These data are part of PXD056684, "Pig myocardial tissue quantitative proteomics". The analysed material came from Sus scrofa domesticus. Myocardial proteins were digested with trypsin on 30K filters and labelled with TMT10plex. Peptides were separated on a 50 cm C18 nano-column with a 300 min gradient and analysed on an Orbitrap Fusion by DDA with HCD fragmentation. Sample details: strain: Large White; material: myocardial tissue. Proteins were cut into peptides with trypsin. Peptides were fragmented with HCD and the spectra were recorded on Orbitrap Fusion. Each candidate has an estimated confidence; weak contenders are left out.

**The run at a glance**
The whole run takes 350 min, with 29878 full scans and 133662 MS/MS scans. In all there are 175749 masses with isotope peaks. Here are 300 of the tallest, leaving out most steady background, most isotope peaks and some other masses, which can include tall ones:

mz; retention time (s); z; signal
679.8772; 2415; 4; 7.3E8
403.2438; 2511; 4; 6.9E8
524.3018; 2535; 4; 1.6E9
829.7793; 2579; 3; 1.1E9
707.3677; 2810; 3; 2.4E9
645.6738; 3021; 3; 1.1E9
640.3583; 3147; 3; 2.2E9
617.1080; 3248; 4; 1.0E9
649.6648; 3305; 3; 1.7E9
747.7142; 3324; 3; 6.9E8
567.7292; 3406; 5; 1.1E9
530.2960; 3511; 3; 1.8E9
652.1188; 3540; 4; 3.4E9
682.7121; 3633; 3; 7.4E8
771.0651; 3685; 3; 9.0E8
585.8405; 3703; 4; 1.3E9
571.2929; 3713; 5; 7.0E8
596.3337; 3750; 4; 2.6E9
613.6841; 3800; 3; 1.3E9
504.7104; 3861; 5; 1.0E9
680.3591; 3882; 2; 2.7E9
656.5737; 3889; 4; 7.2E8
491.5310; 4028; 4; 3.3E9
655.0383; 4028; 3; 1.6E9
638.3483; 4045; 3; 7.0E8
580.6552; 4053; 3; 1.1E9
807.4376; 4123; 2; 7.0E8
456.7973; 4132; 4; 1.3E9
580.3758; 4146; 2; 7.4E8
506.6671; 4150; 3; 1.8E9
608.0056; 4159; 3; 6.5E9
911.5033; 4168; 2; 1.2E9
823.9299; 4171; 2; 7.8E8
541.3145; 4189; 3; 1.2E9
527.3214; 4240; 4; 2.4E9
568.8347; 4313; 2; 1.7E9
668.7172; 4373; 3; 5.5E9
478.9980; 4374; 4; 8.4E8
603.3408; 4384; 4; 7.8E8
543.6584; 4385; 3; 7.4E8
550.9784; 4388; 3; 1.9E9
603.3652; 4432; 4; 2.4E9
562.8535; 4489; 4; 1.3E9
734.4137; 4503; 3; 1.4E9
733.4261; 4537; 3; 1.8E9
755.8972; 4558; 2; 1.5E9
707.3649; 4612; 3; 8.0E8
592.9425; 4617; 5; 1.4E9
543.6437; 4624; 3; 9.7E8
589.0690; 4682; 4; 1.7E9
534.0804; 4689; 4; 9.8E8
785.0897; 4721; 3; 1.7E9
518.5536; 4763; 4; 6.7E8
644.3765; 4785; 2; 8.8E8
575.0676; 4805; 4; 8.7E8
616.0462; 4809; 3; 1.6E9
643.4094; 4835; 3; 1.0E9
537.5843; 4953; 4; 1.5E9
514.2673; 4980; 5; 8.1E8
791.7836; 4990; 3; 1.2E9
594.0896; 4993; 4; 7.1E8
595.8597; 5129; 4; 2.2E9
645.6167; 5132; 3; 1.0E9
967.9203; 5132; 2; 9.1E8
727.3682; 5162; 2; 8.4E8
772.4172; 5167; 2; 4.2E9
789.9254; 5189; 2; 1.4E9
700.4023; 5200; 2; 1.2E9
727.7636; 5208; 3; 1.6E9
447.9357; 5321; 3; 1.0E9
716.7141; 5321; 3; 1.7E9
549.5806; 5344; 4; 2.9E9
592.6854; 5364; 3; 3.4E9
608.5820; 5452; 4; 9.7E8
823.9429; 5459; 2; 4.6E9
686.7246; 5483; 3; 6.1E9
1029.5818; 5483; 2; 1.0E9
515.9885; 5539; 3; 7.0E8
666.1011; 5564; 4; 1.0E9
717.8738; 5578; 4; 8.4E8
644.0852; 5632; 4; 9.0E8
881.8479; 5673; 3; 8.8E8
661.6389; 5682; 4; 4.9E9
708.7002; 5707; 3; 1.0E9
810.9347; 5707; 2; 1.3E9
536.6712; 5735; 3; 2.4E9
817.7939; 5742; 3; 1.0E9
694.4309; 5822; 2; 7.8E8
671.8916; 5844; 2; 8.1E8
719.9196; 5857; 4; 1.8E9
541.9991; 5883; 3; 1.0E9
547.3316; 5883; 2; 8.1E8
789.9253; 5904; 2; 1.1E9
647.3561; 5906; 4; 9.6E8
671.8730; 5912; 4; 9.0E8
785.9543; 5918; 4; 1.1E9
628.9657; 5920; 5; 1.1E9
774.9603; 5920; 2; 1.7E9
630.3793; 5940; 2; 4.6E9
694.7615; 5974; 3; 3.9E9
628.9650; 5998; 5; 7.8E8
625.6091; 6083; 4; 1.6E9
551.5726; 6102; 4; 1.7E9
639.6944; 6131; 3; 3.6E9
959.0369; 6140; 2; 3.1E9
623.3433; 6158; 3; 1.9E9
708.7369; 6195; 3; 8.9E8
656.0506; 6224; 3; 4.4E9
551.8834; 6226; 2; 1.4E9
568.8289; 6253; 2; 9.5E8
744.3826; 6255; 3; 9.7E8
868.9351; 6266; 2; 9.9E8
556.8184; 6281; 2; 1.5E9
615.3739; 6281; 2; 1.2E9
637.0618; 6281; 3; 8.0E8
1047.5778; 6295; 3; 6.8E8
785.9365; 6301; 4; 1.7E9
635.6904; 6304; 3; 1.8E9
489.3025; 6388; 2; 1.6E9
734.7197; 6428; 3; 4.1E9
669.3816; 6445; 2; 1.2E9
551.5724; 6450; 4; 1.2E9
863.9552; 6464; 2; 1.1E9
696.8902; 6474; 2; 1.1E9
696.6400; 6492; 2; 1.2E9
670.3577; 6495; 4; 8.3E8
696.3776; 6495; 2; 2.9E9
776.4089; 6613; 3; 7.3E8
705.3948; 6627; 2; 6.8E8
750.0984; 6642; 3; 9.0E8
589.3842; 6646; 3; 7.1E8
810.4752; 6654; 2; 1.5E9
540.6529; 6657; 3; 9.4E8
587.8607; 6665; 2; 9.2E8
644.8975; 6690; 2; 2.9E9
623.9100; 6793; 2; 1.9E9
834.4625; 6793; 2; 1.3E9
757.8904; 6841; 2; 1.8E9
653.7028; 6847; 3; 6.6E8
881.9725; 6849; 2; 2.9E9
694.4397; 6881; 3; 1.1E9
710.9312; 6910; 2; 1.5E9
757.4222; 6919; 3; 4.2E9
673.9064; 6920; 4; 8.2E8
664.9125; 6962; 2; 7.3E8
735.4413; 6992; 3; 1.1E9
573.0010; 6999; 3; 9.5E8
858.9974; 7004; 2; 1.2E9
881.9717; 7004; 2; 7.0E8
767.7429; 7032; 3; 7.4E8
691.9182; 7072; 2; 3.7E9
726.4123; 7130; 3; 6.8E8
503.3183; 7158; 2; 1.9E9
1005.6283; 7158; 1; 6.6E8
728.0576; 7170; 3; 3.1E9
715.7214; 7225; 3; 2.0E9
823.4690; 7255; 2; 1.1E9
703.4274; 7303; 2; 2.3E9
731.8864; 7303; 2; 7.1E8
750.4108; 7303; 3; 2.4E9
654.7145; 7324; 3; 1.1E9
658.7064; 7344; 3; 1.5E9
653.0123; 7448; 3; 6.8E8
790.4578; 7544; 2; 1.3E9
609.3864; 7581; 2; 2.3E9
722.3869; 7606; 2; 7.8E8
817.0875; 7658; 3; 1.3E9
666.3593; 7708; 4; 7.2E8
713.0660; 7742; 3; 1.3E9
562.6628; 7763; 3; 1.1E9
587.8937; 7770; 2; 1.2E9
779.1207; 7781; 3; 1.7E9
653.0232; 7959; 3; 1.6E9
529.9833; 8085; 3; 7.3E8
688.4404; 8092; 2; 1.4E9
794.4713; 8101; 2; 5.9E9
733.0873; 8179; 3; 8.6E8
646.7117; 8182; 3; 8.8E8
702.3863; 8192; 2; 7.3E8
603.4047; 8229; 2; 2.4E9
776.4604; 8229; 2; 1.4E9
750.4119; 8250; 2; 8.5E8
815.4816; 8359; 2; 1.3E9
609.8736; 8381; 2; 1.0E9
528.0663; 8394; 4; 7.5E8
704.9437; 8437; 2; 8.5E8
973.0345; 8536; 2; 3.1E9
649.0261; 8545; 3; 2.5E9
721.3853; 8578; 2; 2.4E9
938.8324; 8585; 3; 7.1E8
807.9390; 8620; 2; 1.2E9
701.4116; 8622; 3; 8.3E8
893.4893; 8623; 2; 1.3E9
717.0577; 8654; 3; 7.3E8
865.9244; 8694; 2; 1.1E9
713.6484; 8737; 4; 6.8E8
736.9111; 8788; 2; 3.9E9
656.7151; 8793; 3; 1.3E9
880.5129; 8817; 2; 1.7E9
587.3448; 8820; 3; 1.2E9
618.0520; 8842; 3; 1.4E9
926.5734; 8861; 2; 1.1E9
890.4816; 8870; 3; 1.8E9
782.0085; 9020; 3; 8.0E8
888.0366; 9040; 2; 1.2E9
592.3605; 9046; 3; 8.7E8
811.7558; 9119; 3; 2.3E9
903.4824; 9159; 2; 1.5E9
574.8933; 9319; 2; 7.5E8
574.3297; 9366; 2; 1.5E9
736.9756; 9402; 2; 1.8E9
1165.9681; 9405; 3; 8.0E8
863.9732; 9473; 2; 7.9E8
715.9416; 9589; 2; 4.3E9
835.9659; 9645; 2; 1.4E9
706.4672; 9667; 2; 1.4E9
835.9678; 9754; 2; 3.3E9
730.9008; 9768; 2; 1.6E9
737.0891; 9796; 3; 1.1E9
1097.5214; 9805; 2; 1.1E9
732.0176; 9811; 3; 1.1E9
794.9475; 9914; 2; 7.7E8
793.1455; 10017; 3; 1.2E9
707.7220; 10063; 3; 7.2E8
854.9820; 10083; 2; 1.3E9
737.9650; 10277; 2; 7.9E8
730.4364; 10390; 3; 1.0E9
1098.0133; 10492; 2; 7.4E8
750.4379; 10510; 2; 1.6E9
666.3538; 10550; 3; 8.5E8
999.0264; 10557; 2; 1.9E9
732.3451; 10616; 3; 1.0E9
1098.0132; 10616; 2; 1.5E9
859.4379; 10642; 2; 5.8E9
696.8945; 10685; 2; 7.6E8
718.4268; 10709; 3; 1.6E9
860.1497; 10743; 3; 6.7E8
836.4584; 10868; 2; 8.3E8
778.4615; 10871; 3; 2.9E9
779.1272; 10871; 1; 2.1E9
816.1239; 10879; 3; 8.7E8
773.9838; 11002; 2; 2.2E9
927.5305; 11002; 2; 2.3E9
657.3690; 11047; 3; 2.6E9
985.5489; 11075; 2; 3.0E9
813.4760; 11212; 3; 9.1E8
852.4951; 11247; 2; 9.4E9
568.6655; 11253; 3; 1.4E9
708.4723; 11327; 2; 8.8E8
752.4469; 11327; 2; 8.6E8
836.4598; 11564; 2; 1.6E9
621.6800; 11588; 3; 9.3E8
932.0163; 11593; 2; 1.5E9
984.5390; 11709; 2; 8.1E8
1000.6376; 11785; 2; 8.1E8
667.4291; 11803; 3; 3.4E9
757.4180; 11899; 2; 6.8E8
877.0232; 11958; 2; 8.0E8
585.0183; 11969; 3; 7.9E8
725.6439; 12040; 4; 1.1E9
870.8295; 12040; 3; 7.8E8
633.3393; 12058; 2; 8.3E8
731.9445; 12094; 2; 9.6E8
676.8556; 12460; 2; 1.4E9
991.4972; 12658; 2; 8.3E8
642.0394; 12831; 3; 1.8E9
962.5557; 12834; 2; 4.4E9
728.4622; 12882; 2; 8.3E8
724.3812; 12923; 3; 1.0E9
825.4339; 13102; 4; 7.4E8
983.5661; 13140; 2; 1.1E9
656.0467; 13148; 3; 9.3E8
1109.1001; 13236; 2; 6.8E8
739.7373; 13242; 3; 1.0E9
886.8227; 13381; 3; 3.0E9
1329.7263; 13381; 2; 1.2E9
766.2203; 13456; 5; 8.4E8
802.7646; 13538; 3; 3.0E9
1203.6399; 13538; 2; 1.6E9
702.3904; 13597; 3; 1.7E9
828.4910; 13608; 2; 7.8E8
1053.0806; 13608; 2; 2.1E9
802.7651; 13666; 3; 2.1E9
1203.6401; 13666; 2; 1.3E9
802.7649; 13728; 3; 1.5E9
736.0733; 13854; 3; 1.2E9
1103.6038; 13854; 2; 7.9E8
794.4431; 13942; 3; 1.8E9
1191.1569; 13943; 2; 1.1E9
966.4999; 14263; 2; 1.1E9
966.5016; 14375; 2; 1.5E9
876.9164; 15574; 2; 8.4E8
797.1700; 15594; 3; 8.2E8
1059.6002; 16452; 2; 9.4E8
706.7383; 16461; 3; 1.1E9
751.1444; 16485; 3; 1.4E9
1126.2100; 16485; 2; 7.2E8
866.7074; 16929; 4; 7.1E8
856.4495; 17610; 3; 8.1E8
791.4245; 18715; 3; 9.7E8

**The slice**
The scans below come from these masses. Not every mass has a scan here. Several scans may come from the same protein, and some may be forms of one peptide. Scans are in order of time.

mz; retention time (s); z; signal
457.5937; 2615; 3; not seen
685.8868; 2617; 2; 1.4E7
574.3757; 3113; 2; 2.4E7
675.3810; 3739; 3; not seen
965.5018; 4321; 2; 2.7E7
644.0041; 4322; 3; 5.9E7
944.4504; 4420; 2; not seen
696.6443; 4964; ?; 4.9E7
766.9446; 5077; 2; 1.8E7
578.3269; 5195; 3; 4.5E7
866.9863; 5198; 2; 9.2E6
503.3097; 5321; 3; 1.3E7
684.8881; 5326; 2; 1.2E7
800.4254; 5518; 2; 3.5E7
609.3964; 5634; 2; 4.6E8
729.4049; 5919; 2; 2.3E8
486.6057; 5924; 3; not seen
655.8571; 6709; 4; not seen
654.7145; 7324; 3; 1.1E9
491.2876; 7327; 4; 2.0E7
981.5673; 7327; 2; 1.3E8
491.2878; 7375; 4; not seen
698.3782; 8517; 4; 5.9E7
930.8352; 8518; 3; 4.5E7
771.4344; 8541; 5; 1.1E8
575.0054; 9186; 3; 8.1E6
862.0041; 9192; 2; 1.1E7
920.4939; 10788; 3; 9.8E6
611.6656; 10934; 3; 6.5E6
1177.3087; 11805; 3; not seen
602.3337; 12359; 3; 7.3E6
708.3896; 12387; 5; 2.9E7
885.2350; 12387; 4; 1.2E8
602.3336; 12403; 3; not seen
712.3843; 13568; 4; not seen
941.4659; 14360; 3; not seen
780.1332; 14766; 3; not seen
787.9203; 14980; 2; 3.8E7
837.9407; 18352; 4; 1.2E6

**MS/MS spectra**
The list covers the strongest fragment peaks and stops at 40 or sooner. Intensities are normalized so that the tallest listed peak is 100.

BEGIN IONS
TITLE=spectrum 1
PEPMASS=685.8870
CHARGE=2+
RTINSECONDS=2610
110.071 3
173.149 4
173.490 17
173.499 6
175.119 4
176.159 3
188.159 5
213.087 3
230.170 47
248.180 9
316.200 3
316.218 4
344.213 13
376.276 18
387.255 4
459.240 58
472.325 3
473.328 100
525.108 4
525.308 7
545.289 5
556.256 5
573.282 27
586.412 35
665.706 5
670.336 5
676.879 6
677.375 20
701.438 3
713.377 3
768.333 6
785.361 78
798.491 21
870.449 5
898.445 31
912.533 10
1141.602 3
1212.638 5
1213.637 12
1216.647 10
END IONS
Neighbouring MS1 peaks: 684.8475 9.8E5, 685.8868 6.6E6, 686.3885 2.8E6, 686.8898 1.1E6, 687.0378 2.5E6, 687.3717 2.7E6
Assigned peaks:
376.28  y1
473.33  y2
586.41  y3
701.44  y4
798.49  y5
912.53  y6
344.21  b1
459.24  b2
573.28  b3
670.34  b4
785.36  b5
898.45  b6
556.26  b3-NH3
768.33  b5-NH3
316.22  a1
545.29  a3
870.45  a6
676.88  parent-H2O^2
677.38  parent-NH3^2
213.09  int. PD
230.17  tag ion
Proposed peptides:
#1 (tmt)-NDNPDIPK(tmt), probability 0.99

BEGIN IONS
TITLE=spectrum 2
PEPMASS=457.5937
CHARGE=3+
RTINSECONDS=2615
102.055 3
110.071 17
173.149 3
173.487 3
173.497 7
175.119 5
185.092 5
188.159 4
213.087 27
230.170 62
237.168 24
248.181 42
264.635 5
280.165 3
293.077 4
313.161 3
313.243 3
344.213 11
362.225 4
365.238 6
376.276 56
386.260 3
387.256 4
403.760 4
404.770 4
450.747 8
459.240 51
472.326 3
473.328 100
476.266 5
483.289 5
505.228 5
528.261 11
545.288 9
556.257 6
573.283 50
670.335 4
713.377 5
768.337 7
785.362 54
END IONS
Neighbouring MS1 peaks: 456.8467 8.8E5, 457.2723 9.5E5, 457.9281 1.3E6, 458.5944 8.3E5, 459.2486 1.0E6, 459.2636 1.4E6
Same neutral mass as scan 1, in a different charge state and at about the same time. Shared peaks include scan 1's b1, b2, b3, b4, b5, y1 and y2.
Assigned peaks:
376.28  y1
473.33  y2
237.17  y2^2
344.21  b1
459.24  b2
573.28  b3
670.34  b4
785.36  b5
556.26  b3-NH3
768.34  b5-NH3
545.29  a3
185.09  int. PD-CO
213.09  int. PD
230.17  tag ion
Proposed peptides:
#1 (tmt)-NDNPDIPK(tmt), probability 0.99

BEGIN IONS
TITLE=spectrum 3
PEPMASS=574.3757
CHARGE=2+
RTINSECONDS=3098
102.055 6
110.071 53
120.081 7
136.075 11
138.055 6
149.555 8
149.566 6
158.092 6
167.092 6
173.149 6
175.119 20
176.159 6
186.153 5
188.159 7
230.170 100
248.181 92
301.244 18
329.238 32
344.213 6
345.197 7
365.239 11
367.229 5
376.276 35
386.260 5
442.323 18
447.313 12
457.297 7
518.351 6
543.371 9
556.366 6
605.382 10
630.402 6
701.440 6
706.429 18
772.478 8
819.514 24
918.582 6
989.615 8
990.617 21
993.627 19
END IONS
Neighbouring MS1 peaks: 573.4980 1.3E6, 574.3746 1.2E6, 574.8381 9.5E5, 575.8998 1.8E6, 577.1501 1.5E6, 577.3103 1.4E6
Assigned peaks:
376.28  y1
447.31  y2
518.35  y3
605.38  y4
706.43  y5
819.51  y6
329.24  b1
442.32  b2
543.37  b3
630.40  b4
701.44  b5
772.48  b6
301.24  a1
230.17  tag ion
Proposed peptides:
#1 (tmt)-VLTSAAK(tmt), probability 0.99

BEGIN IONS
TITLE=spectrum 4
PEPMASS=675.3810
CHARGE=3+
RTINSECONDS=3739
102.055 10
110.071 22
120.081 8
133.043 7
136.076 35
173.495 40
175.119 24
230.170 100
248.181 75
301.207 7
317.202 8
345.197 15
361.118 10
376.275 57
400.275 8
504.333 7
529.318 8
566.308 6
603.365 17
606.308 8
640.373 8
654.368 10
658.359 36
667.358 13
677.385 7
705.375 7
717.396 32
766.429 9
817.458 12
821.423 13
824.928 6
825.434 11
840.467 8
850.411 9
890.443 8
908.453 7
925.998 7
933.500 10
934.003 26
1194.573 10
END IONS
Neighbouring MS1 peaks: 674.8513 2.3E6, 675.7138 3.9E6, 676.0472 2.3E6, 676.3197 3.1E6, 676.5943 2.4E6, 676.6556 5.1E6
Assigned peaks:
376.28  y1
717.40  y4
840.47  y12^2
345.20  b1
606.31  b4
705.38  b5
654.37  b9^2
824.93  b12^2
529.32  y5-NH3^2
317.20  a1
677.39  a5
603.37  int. TSGK(tmt)
102.06  imm E
120.08  imm F
230.17  tag ion
825.43  b12^2+i
Proposed peptides:
#1 (tmt)-DFGGVTSGK(tmt)PEDK(tmt), probability 0.90

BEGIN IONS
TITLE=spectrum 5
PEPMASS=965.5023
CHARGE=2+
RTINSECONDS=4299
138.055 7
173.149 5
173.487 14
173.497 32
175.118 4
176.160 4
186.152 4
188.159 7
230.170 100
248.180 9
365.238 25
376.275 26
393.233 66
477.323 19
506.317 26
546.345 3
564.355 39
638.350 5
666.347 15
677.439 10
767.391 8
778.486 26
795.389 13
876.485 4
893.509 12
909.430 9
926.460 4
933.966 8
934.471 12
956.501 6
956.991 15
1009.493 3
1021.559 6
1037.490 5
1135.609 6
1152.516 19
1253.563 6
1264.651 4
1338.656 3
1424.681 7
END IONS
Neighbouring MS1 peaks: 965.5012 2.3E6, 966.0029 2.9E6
Assigned peaks:
376.28  y1
477.32  y2
564.36  y3
677.44  y4
778.49  y5
893.51  y6
1135.61  y8
1264.65  y9
1424.68  y10
393.23  b1
506.32  b2
666.35  b3
795.39  b4
909.43  b5
1037.49  b6
1152.52  b7
1253.56  b8
546.35  y3-H2O
876.49  y6-NH3
365.24  a1
638.35  a3
767.39  a4
1009.49  a6
956.50  parent-H2O^2
956.99  parent-NH3^2
230.17  tag ion
Proposed peptides:
#1 (tmt)-YIC(cam)ENQDTISTK(tmt), probability 0.99

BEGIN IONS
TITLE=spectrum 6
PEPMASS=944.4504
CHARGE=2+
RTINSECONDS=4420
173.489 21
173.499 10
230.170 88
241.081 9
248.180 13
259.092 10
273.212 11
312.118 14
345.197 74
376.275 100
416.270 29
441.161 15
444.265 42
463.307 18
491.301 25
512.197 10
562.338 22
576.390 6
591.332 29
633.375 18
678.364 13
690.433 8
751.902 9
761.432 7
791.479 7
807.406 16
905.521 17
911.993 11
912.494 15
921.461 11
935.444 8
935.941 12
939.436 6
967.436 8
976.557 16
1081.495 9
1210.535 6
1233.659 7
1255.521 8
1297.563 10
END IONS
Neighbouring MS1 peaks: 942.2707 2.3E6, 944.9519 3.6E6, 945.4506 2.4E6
Assigned peaks:
376.28  y1
491.30  y2
562.34  y3
633.38  y4
761.43  y5
921.46  y6
1081.50  y7
1210.54  y8
1297.56  y9
345.20  b1
444.27  b2
591.33  b3
678.36  b4
807.41  b5
967.44  b6
1255.52  b8
416.27  a2
939.44  a6
935.44  parent-H2O^2
935.94  parent-NH3^2
230.17  tag ion
Proposed peptides:
#1 (tmt)-DVFSEC(cam)C(cam)QAADK(tmt), probability 0.99

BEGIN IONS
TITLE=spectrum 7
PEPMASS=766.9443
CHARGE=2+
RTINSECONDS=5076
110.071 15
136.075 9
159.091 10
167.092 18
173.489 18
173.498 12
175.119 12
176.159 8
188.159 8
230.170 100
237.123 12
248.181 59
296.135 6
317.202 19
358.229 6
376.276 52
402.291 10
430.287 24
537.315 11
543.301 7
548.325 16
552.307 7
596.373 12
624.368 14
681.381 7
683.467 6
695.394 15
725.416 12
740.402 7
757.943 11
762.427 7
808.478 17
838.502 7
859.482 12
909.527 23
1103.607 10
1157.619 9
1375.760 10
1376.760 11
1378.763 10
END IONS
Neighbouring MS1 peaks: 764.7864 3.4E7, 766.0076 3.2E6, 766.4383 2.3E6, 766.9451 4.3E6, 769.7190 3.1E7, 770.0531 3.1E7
Assigned peaks:
376.28  y1
548.33  y3
695.39  y4
808.48  y5
909.53  y6
1103.61  y7
552.31  y7^2
317.20  b1
430.29  b2
624.37  b3
725.42  b4
838.50  b5
1157.62  b8
543.30  y7-H2O^2
402.29  a2
596.37  a3
757.94  parent-H2O^2
296.14  int. H(cam)T
110.07  imm H
230.17  tag ion
Proposed peptides:
#1 (tmt)-SIH(cam)TLFGDK(tmt), probability 0.75
#2 (tmt)-SLH(cam)TLFGDK(tmt), probability 0.15

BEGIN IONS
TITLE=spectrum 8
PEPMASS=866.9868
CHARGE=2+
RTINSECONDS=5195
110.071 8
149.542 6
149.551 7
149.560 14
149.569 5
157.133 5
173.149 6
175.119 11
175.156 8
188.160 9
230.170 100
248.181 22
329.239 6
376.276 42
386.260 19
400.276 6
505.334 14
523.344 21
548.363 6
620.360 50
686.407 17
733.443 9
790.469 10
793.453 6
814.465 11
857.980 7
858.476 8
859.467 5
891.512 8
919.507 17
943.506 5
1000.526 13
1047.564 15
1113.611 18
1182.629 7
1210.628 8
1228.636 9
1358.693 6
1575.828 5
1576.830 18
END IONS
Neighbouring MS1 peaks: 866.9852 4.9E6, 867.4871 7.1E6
Assigned peaks:
376.28  y1
523.34  y2
686.41  y3
814.47  y4
943.51  y5
1000.53  y6
1113.61  y7
1228.64  y8
793.45  y9^2
505.33  b2
620.36  b3
733.44  b4
790.47  b5
919.51  b6
1047.56  b7
1210.63  b8
891.51  a6
1182.63  a8
857.98  parent-H2O^2
858.48  parent-NH3^2
230.17  tag ion
Proposed peptides:
#1 FK(tmt)DLGEQYFK(tmt), probability 0.99

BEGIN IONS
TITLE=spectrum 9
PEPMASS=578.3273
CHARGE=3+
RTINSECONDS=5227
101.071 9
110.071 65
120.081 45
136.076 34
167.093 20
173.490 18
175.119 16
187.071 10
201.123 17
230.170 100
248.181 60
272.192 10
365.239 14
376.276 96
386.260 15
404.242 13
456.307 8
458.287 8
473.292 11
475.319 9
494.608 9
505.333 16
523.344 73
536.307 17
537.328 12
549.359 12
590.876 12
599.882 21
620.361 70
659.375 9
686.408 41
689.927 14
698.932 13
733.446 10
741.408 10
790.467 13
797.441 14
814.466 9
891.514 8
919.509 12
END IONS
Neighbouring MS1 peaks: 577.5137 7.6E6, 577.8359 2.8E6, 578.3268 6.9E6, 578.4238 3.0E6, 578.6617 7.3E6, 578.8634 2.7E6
The same neutral mass as scan 8, at another charge. Shared peaks include that scan's b3, b4, b5, b6, y1, y2, y3 and y4.
Assigned peaks:
376.28  y1
523.34  y2
686.41  y3
814.47  y4
505.33  b2
620.36  b3
733.45  b4
790.47  b5
919.51  b6
797.44  y4-NH3
891.51  a6
187.07  int. GE
473.29  int. K(tmt)D
101.07  imm Q
120.08  imm F
136.08  imm Y
230.17  tag ion
Proposed peptides:
#1 FK(tmt)DLGEQYFK(tmt), probability 0.99

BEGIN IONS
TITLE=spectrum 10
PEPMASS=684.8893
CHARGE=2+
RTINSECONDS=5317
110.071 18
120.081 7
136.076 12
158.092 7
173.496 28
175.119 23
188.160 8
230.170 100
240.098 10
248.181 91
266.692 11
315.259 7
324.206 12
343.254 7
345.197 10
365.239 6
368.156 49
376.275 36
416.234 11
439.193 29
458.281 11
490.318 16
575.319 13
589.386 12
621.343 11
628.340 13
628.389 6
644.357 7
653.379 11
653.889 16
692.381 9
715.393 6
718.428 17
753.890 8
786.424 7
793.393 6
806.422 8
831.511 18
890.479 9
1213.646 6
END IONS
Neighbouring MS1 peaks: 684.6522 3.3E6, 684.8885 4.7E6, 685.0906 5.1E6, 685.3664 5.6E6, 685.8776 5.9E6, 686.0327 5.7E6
Assigned peaks:
376.28  y1
416.23  b2
793.39  b5
120.08  imm F
230.17  tag ion
Proposed peptides:
#1 (tmt)-ADFTEISK(tmt), probability 0.90

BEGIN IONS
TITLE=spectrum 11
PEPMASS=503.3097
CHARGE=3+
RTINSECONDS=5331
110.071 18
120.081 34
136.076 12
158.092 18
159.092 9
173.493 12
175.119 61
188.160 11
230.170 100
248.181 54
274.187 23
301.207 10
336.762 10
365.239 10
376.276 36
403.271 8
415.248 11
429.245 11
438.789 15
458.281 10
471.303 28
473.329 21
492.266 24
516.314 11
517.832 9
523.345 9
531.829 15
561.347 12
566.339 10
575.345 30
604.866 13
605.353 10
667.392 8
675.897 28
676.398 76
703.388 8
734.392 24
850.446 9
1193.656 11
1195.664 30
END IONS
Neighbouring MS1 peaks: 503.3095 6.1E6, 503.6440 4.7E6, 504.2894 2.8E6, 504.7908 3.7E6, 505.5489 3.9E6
Assigned peaks:
175.12  y1
703.39  y6
301.21  b1
403.27  b3^2
438.79  b4^2
531.83  b5^2
575.35  b6^2
158.09  y1-NH3
429.25  y4-NH3
566.34  b6-H2O^2
120.08  imm F
159.09  imm W
230.17  tag ion
Proposed peptides:
#1 (tmt)-AFK(tmt)AWSLAR, probability 0.99

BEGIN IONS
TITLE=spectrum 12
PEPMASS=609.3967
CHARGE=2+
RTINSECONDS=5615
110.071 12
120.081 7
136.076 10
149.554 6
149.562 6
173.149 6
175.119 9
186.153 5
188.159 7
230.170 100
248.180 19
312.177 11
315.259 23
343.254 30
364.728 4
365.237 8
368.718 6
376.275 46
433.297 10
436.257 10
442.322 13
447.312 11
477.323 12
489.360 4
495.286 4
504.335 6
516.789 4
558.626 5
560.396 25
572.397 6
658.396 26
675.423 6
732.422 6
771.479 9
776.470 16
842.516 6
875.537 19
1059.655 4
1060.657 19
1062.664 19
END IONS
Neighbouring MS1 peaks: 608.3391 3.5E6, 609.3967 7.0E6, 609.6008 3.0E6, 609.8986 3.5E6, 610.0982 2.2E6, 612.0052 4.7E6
Assigned peaks:
376.28  y1
447.31  y2
560.40  y3
675.42  y4
776.47  y5
875.54  y6
343.25  b1
442.32  b2
658.40  b4
771.48  b5
842.52  b6
315.26  a1
230.17  tag ion
Proposed peptides:
#1 (tmt)-IVTDLAK(tmt), probability 0.98

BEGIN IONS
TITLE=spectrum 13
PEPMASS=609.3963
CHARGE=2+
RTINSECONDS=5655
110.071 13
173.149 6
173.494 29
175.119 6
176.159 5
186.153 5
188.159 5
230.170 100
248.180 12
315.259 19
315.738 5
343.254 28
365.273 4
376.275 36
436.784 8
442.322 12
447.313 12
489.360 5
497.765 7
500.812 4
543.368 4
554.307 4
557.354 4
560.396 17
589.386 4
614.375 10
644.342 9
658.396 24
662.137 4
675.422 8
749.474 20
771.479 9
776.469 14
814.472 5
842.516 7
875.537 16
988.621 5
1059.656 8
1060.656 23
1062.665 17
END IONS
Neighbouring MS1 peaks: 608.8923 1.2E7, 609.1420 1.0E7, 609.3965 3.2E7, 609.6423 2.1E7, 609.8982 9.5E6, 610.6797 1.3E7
The same precursor as scan 12. The peaks in common include scan 12's b5, b6, y1, y2, y3, y4, y5 and y6.
Assigned peaks:
376.28  y1
447.31  y2
560.40  y3
675.42  y4
776.47  y5
875.54  y6
343.25  b1
442.32  b2
543.37  b3
658.40  b4
771.48  b5
842.52  b6
315.26  a1
230.17  tag ion
Proposed peptides:
#1 (tmt)-IVTDLAK(tmt), probability 0.99

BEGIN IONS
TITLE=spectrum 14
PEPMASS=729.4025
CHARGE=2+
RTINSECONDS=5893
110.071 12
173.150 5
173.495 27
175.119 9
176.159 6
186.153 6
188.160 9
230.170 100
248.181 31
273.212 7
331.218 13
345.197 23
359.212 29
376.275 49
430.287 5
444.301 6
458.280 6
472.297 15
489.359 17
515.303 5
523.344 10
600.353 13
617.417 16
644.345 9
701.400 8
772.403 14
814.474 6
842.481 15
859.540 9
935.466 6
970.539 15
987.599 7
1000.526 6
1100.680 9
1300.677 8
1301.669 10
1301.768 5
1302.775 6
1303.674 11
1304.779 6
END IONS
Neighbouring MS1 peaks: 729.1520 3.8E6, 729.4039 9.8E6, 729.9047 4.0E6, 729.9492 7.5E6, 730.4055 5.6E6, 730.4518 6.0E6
Compared with scan 8, this peptide measures about 275.17 Da lighter. Shared peaks include that scan's y1, y2 and y6. Shifted by that mass: that scan's b3 to 345.20 (b1 here), b4 to 458.28 (b2 here), b5 to 515.30 (b3 here), b6 to 644.35 (b4 here), b7 to 772.40 (b5 here).
Assigned peaks:
376.28  y1
523.34  y2
1000.53  y6
345.20  b1
458.28  b2
515.30  b3
644.35  b4
772.40  b5
935.47  b6
430.29  a2
230.17  tag ion
Proposed peptides:
#1 (tmt)-DLGEQYFK(tmt), probability 0.99

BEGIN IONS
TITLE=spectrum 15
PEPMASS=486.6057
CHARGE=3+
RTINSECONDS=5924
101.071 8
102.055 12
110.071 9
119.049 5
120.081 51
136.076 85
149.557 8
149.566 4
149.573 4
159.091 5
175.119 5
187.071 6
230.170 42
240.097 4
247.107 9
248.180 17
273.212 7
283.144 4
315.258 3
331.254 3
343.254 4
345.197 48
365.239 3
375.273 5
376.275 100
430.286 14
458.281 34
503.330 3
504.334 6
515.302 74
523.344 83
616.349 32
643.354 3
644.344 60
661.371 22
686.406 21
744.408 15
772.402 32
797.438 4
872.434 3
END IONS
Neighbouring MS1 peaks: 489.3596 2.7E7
The same neutral mass as scan 14, in a different charge state. The peaks in common include scan 14's b1, b2, b3, b4, b5, y1 and y2.
Assigned peaks:
376.28  y1
523.34  y2
686.41  y3
345.20  b1
458.28  b2
515.30  b3
644.34  b4
772.40  b5
797.44  y4-NH3
430.29  a2
616.35  a4
744.41  a5
187.07  int. GE
101.07  imm Q
102.06  imm E
120.08  imm F
136.08  imm Y
230.17  tag ion
Proposed peptides:
#1 (tmt)-DLGEQYFK(tmt), probability 0.99

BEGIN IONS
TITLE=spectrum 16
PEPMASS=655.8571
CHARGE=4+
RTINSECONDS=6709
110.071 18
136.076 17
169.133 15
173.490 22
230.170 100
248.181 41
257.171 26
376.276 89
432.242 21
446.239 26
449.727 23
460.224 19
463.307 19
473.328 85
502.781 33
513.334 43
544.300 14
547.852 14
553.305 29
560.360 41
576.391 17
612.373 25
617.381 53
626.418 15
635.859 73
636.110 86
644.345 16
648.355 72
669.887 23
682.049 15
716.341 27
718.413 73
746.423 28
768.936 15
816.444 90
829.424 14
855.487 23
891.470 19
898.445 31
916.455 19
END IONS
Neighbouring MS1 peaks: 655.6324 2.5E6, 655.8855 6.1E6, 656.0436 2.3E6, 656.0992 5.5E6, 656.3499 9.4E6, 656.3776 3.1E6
Assigned peaks: none
Proposed peptides: no reliable match

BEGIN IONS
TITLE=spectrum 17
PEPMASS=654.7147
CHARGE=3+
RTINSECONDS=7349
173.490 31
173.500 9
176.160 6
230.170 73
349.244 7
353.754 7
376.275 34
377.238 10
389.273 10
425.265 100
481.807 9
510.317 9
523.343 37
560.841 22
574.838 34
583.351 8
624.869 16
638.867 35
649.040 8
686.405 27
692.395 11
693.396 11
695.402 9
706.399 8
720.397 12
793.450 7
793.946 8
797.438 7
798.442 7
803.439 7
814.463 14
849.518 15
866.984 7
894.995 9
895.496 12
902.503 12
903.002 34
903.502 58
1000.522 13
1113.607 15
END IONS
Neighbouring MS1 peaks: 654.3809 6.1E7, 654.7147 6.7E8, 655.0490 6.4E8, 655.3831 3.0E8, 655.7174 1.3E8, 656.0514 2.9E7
Against scan 9, this peptide measures about 229.16 Da heavier. Shared peaks include scan 9's y1, y2, y3 and y4. Shifted by that mass: that scan's b3 to 849.52.
Assigned peaks:
376.28  y1
523.34  y2
686.41  y3
814.46  y4
1000.52  y6
1113.61  y7
793.45  y9^2
377.24  b1
849.52  b3
425.27  b3^2
481.81  b4^2
510.32  b5^2
574.84  b6^2
638.87  b7^2
720.40  b8^2
797.44  y4-NH3
349.24  a1
649.04  parent-NH3^3
230.17  tag ion
793.95  y9^2+i
798.44  y4-NH3+i
Proposed peptides:
#1 (tmt)-FK(tmt)DLGEQYFK(tmt), probability 0.99

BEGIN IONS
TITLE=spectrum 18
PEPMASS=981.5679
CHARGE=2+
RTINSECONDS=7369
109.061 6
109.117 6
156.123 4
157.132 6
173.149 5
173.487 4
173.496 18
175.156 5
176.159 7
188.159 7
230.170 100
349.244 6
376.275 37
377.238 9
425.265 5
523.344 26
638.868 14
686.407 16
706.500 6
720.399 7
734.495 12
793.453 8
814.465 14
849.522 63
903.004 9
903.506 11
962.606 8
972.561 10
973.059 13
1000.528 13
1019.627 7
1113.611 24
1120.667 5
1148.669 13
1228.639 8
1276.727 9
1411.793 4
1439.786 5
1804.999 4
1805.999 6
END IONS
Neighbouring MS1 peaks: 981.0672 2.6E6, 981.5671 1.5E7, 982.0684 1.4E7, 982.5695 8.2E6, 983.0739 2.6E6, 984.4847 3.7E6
The same neutral mass as scan 17, at another charge and at about the same time. The peaks in common include scan 17's b8^2, y1, y2, y3, y4, y6, y7 and y9^2.
Assigned peaks:
376.28  y1
523.34  y2
686.41  y3
814.47  y4
1000.53  y6
1113.61  y7
1228.64  y8
793.45  y9^2
377.24  b1
734.50  b2
849.52  b3
962.61  b4
1019.63  b5
1148.67  b6
1276.73  b7
638.87  b7^2
1439.79  b8
720.40  b8^2
349.24  a1
706.50  a2
1411.79  a8
972.56  parent-H2O^2
973.06  parent-NH3^2
230.17  tag ion
Proposed peptides:
#1 (tmt)-FK(tmt)DLGEQYFK(tmt), probability 0.99

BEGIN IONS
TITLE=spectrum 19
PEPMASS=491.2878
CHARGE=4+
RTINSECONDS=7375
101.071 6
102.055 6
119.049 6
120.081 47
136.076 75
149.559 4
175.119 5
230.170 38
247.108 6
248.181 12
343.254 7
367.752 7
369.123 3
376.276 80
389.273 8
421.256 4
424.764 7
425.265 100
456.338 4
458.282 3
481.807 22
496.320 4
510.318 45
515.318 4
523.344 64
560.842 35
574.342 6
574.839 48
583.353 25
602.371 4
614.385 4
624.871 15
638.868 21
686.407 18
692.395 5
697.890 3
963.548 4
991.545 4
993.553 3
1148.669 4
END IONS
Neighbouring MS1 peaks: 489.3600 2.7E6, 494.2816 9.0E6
Same neutral mass as scan 17, at another charge and at about the same time. Recurring here: that scan's b3^2, b4^2, b5^2, b6^2, b7^2, y1, y2 and y3.
Assigned peaks:
376.28  y1
523.34  y2
686.41  y3
367.75  b2^2
425.27  b3^2
481.81  b4^2
510.32  b5^2
1148.67  b6
574.84  b6^2
638.87  b7^2
101.07  imm Q
102.06  imm E
120.08  imm F
136.08  imm Y
230.17  tag ion
Proposed peptides:
#1 (tmt)-FK(tmt)DLGEQYFK(tmt), probability 0.99

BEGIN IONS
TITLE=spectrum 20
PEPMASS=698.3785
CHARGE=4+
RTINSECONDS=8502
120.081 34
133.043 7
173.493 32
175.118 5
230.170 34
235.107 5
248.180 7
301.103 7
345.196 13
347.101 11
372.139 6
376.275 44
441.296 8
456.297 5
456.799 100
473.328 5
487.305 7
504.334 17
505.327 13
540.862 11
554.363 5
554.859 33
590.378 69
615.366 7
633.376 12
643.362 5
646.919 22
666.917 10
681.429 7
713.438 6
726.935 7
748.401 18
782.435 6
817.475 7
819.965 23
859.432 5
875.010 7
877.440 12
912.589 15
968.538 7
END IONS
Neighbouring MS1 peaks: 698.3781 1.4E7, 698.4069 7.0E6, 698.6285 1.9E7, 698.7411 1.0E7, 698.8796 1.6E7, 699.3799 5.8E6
Assigned peaks:
376.28  y1
504.33  y2
633.38  y3
748.40  y4
877.44  y5
912.59  b4
456.80  b4^2
505.33  b5^2
554.86  b6^2
590.38  b7^2
646.92  b8^2
726.94  b9^2
819.97  b11^2
487.31  y2-NH3
615.37  y3-H2O
859.43  y5-H2O
347.10  int. C(cam)AD
120.08  imm F
133.04  imm C(cam)
230.17  tag ion
Proposed peptides:
#1 (tmt)-LK(tmt)PDPVALC(cam)ADFQEDEQK(tmt), probability 0.99

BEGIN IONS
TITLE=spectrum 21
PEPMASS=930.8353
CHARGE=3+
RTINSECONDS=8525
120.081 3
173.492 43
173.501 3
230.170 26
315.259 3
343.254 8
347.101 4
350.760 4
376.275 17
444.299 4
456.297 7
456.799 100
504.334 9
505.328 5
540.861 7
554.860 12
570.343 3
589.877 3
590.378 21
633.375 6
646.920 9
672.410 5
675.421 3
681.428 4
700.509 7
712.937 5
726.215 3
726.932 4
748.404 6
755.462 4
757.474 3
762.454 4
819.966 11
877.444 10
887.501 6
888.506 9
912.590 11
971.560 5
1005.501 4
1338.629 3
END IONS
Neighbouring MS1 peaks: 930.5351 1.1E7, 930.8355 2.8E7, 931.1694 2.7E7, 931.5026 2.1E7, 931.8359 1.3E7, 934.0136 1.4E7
The same neutral mass as scan 20, at another charge and at about the same time. Recurring here: that scan's b8^2, b9^2, b11^2, y1, y2, y3, y4 and y5.
Assigned peaks:
376.28  y1
504.33  y2
633.38  y3
748.40  y4
877.44  y5
1005.50  y6
1338.63  y9
343.25  b1
700.51  b2
350.76  b2^2
912.59  b4
456.80  b4^2
505.33  b5^2
554.86  b6^2
590.38  b7^2
646.92  b8^2
726.93  b9^2
762.45  b10^2
819.97  b11^2
315.26  a1
347.10  int. C(cam)AD
570.34  int. K(tmt)PD
120.08  imm F
230.17  tag ion
Proposed peptides:
#1 (tmt)-LK(tmt)PDPVALC(cam)ADFQEDEQK(tmt), probability 0.99

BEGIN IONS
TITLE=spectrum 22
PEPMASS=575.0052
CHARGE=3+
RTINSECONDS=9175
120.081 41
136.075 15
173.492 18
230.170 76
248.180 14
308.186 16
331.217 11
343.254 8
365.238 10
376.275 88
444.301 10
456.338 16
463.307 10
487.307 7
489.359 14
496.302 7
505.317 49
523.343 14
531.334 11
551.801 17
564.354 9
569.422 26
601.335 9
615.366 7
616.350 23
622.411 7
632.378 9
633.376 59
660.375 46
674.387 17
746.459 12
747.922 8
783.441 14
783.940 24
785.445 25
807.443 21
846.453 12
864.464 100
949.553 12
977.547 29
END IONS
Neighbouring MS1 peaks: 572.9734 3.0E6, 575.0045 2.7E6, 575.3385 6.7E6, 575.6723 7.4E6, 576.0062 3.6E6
Assigned peaks:
376.28  y1
505.32  y2
633.38  y3
746.46  y4
331.22  b1
444.30  b2
531.33  b3
660.38  b4
807.44  b5
864.46  b6
977.55  b7
487.31  y2-H2O
615.37  y3-H2O
616.35  y3-NH3
308.19  y3-H2O^2
846.45  b6-H2O
632.38  a4
949.55  a7
120.08  imm F
230.17  tag ion
Proposed peptides:
#1 (tmt)-TLSEFGLIQEK(tmt), probability 0.99

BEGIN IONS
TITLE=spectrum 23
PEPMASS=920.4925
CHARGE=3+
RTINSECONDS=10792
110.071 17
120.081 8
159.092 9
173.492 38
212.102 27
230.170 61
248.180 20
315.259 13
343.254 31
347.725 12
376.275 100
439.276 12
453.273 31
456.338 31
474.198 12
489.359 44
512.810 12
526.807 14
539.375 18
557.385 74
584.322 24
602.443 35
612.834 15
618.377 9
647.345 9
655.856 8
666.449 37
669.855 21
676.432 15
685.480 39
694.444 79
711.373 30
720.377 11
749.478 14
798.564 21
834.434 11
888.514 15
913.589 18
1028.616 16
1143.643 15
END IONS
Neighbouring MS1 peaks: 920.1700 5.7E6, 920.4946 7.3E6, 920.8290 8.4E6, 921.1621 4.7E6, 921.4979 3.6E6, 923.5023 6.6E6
Assigned peaks:
376.28  y1
489.36  y2
655.86  y11^2
888.51  b6
834.43  b13^2
647.35  y11-NH3^2
720.38  y12-H2O^2
120.08  imm F
230.17  tag ion
Proposed peptides:
#1 (tmt)-VAM(ox)N(deam)ILNSGRFSMGSTVAGMLK(tmt), probability 0.35
#2 (tmt)-IPSQPLDASASGDVSC(cam)VDEILK(tmt), probability 0.10
#3 something else, probability 0.55

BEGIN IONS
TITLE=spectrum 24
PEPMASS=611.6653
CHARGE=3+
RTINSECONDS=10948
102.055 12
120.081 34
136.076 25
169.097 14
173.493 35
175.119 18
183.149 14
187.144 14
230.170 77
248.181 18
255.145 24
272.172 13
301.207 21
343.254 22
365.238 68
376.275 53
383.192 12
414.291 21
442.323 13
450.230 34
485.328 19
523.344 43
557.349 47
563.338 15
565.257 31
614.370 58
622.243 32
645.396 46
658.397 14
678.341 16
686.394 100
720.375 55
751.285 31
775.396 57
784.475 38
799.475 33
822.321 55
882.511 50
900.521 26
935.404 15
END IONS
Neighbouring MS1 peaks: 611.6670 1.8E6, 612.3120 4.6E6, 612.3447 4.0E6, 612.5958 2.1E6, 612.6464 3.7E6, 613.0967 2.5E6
Assigned peaks:
376.28  y1
523.34  y2
720.38  b3
102.06  imm E
120.08  imm F
136.08  imm Y
230.17  tag ion
Proposed peptides:
#1 (tmt)-FK(succ)DLGEQYFK(tmt), probability 0.40
#2 something else, probability 0.60

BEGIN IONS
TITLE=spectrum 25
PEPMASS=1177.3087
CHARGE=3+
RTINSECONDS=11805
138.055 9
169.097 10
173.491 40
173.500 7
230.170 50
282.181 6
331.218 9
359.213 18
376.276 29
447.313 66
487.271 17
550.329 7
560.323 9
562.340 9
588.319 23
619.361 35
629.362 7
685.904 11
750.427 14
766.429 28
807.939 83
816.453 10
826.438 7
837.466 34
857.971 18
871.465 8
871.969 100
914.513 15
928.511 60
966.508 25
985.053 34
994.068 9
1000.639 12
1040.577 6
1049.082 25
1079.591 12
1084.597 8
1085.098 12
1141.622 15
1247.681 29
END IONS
Assigned peaks: none
Proposed peptides: no confident match

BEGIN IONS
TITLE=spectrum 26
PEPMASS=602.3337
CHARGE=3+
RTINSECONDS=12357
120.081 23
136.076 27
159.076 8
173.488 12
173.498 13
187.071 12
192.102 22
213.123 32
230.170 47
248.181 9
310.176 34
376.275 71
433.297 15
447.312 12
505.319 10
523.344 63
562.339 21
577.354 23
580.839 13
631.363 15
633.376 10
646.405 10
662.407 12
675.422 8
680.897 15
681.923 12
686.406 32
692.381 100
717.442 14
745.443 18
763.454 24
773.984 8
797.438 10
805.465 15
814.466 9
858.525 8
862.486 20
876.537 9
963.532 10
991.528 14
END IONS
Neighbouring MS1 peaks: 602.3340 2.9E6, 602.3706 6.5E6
Against scan 9, the neutral mass is about 72.02 Da heavier. Shared peaks include that scan's y1, y2, y3 and y4. Shifted by that mass: scan 9's b2 to 577.35, b3 to 692.38, b4 to 805.47, b5 to 862.49, b6 to 991.53.
Assigned peaks:
376.28  y1
523.34  y2
686.41  y3
814.47  y4
577.35  b2
692.38  b3
805.47  b4
862.49  b5
991.53  b6
797.44  y4-NH3
963.53  a6
159.08  int. GE-CO
187.07  int. GE
120.08  imm F
136.08  imm Y
230.17  tag ion
Proposed peptides:
#1 (tmt)-FK(lac)DLGEQYFK(tmt), probability 0.75
#2 something else, probability 0.25

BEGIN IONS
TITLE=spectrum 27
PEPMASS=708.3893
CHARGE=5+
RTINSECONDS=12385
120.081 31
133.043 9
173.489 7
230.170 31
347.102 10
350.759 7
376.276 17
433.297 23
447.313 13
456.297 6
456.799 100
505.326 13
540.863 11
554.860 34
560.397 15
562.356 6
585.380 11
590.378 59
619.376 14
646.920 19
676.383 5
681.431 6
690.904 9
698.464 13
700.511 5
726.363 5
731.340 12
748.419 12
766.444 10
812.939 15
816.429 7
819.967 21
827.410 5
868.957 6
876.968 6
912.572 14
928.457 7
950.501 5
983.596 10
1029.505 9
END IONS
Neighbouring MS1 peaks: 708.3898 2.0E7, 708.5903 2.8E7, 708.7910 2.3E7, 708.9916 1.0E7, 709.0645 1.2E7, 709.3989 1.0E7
Against scan 20, the neutral mass is about 747.43 Da heavier. The peaks in common include that scan's b4^2, b5^2, b6^2, b7^2, b8^2, b11^2 and y1.
Assigned peaks:
376.28  y1
433.30  y2
619.38  y3
766.44  y4
562.36  y5^2
690.90  y7^2
748.42  y8^2
812.94  y9^2
876.97  y10^2
950.50  y11^2
700.51  b2
350.76  b2^2
456.80  b4^2
505.33  b5^2
554.86  b6^2
590.38  b7^2
646.92  b8^2
819.97  b11^2
347.10  int. C(cam)AD
120.08  imm F
133.04  imm C(cam)
230.17  tag ion
Proposed peptides:
#1 (tmt)-LK(tmt)PDPVALC(cam)ADFQEDEQK(tmt)FWGK(tmt), probability 0.99
Probable co-eluting peptide: (tmt)-IIEIVDAITTTAQSHQR, 3+, precursor 709.06. Ions: b3 585.38, b4 698.46, y6 726.36, y7 827.41, y8 928.46, b7 983.60, y9 1029.51

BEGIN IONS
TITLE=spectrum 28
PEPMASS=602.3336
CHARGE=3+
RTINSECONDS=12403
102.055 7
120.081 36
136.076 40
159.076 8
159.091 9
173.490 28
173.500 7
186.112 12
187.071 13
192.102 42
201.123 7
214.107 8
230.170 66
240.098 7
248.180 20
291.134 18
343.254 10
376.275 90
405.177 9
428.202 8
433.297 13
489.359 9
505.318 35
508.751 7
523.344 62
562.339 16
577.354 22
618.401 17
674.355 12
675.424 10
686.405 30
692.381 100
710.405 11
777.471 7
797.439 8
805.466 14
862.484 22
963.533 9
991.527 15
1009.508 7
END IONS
Against scan 9, the neutral mass is about 72.02 Da heavier. Shared peaks include that scan's y1, y2 and y3. Moved by the same mass: that scan's b2 to 577.35, b3 to 692.38, b4 to 805.47, b5 to 862.48, b6 to 991.53.
Assigned peaks:
376.28  y1
523.34  y2
686.41  y3
577.35  b2
692.38  b3
805.47  b4
862.48  b5
991.53  b6
797.44  y4-NH3
777.47  a4
963.53  a6
159.08  int. GE-CO
187.07  int. GE
102.06  imm E
120.08  imm F
136.08  imm Y
230.17  tag ion
Proposed peptides:
#1 (tmt)-FK(lac)DLGEQYFK(tmt), probability 0.75
#2 something else, probability 0.25

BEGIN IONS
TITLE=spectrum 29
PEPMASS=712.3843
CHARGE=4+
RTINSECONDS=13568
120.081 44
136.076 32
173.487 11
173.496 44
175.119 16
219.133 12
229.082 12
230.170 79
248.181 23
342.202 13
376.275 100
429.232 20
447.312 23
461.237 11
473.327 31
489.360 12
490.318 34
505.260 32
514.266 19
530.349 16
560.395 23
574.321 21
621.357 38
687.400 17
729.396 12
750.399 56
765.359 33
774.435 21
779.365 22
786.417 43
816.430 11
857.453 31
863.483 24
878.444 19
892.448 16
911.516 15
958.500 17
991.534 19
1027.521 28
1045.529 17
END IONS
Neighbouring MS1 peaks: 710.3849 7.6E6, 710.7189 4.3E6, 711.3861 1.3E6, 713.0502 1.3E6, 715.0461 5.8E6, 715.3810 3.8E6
Assigned peaks: none
Proposed peptides: no reliable match

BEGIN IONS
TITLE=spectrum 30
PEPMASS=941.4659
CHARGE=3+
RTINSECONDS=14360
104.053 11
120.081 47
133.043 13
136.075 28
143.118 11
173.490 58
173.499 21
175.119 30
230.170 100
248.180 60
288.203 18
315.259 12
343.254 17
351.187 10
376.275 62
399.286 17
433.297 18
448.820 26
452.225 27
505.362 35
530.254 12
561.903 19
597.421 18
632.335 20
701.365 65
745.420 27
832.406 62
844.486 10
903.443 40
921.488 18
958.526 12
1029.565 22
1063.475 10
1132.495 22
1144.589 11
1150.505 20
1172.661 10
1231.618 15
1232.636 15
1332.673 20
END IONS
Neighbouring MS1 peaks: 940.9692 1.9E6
Assigned peaks:
175.12  y1
288.20  y2
632.34  y5
745.42  y6
844.49  y7
958.53  y8
1029.57  y9
1144.59  y10
1231.62  y11
1332.67  y12
343.25  b1
701.37  b4
832.41  b5
903.44  b6
1063.48  b7
1150.51  b8
1132.50  b8-H2O
315.26  a1
104.05  imm M
133.04  imm C(cam)
230.17  tag ion
Proposed peptides:
#1 (tmt)-LNEDMAC(cam)SVAGITSDANVLTNELR, probability 0.99

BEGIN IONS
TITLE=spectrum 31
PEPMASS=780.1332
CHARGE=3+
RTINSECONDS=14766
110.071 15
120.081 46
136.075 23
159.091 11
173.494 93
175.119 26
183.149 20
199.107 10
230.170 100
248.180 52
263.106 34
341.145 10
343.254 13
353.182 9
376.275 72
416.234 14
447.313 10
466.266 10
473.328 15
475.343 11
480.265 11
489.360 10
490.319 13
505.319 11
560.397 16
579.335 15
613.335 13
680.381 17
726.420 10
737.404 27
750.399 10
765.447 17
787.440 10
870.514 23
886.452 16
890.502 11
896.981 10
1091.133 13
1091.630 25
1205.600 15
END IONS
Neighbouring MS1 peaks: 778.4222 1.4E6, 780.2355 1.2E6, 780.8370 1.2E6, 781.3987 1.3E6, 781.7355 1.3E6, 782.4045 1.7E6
Against scan 12, this peptide measures about 1120.60 Da heavier. The peaks in common include that scan's y1, y2 and y3.
Assigned peaks:
376.28  y1
447.31  y2
560.40  y3
416.23  b2
120.08  imm F
230.17  tag ion
Proposed peptides:
#1 (tmt)-ADFTEISK(tmt)IVTDLAK(tmt), probability 0.90
Probable co-eluting peptide: (tmt)-YSVTGPGADQPPTGIFIINPISGQLSVTK(tmt)PLDR, 5+, precursor 780.24. Ions: y1 175.12, b2 480.27, b3 579.34, b4 680.38, b5 737.40, b10 1205.60

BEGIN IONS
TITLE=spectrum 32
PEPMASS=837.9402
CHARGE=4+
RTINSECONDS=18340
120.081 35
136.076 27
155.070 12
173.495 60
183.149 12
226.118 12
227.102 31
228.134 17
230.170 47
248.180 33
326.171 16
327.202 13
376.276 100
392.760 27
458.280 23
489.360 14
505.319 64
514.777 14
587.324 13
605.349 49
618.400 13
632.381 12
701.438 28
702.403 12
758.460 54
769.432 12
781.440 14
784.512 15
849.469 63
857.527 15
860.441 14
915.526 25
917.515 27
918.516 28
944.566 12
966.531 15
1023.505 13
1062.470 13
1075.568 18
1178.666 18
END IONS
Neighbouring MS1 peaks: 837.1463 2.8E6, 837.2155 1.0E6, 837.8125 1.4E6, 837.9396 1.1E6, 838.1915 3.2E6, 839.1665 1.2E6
Assigned peaks:
376.28  y1
505.32  y2
701.44  y4
758.46  y5
857.53  y6
458.28  b2
605.35  b3
702.40  b4
849.47  b5
1075.57  b7
227.10  int. PE
228.13  int. LN
326.17  int. PEV
120.08  imm F
230.17  tag ion
Proposed peptides:
#1 (tmt)-EVFPFPEVSQDELNEINQFVGPVEK(tmt), probability 0.90

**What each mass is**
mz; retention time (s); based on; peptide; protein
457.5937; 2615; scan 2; (tmt)-NDNPDIPK(tmt); ALB
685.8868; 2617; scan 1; (tmt)-NDNPDIPK(tmt); ALB
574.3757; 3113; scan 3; (tmt)-VLTSAAK(tmt); ALB
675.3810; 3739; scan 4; (tmt)-DFGGVTSGK(tmt)PEDK(tmt); ACAD9
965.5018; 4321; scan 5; (tmt)-YIC(cam)ENQDTISTK(tmt); ALB
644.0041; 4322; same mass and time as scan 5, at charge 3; (tmt)-YIC(cam)ENQDTISTK(tmt); ALB
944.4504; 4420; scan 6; (tmt)-DVFSEC(cam)C(cam)QAADK(tmt); ALB
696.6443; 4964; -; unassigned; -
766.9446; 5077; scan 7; (tmt)-SIH(cam)TLFGDK(tmt) (I or L uncertain); ALB
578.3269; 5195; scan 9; FK(tmt)DLGEQYFK(tmt); ALB
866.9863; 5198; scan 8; FK(tmt)DLGEQYFK(tmt); ALB
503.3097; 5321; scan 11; (tmt)-AFK(tmt)AWSLAR; ALB
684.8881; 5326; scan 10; (tmt)-ADFTEISK(tmt); ALB
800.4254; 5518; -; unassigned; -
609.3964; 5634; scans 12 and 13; (tmt)-IVTDLAK(tmt); ALB
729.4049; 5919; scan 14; (tmt)-DLGEQYFK(tmt); ALB
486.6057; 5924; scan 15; (tmt)-DLGEQYFK(tmt); ALB
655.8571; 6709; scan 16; unassigned; -
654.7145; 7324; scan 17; (tmt)-FK(tmt)DLGEQYFK(tmt); ALB
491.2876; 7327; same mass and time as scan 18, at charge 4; (tmt)-FK(tmt)DLGEQYFK(tmt); ALB
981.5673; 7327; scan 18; (tmt)-FK(tmt)DLGEQYFK(tmt); ALB
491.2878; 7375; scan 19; (tmt)-FK(tmt)DLGEQYFK(tmt); ALB
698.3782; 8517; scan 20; (tmt)-LK(tmt)PDPVALC(cam)ADFQEDEQK(tmt); ALB
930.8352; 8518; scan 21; (tmt)-LK(tmt)PDPVALC(cam)ADFQEDEQK(tmt); ALB
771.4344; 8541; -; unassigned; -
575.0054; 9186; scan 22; (tmt)-TLSEFGLIQEK(tmt); ACAD9
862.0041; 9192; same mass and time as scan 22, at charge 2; (tmt)-TLSEFGLIQEK(tmt); ACAD9
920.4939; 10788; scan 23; (tmt)-VAM(ox)N(deam)ILNSGRFSMGSTVAGMLK(tmt) (only a guess); ACAD9, if the peptide is right
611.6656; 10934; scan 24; (tmt)-FK(succ)DLGEQYFK(tmt) (only a guess); ALB, if the peptide is right
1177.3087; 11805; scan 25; unassigned; -
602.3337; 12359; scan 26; (tmt)-FK(lac)DLGEQYFK(tmt) (uncertain); ALB, if the peptide is right
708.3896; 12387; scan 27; (tmt)-LK(tmt)PDPVALC(cam)ADFQEDEQK(tmt)FWGK(tmt); ALB
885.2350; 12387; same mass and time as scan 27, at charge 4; (tmt)-LK(tmt)PDPVALC(cam)ADFQEDEQK(tmt)FWGK(tmt); ALB
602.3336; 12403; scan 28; (tmt)-FK(lac)DLGEQYFK(tmt) (uncertain); ALB, if the peptide is right
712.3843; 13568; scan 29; unassigned; -
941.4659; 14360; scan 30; (tmt)-LNEDMAC(cam)SVAGITSDANVLTNELR; PSMA4
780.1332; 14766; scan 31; (tmt)-ADFTEISK(tmt)IVTDLAK(tmt); ALB
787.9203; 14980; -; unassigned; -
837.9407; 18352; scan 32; (tmt)-EVFPFPEVSQDELNEINQFVGPVEK(tmt); ACAD9

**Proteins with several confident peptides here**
- Scans 1, 2, 3, 5, 6, 7, 8, 9, 10, 11, 12, 13, 14, 15, 17, 18, 19, 20, 21, 27 and 31: 13 peptides of Albumin (ALB, P08835). These scans cover residues 35-44, 89-97, 131-160, 186-197, 212-218, 233-241, 249-263 and 286-297 of its 607 residues. Scans 24, 26 and 28 may belong here too.
- Scans 4, 22 and 32: 3 peptides of Complex I assembly factor ACAD9, mitochondrial (ACAD9, A0A8D1U5F4). These scans cover residues 52-76, 250-262 and 335-345 of its 621 residues. Scan 23 may belong here too.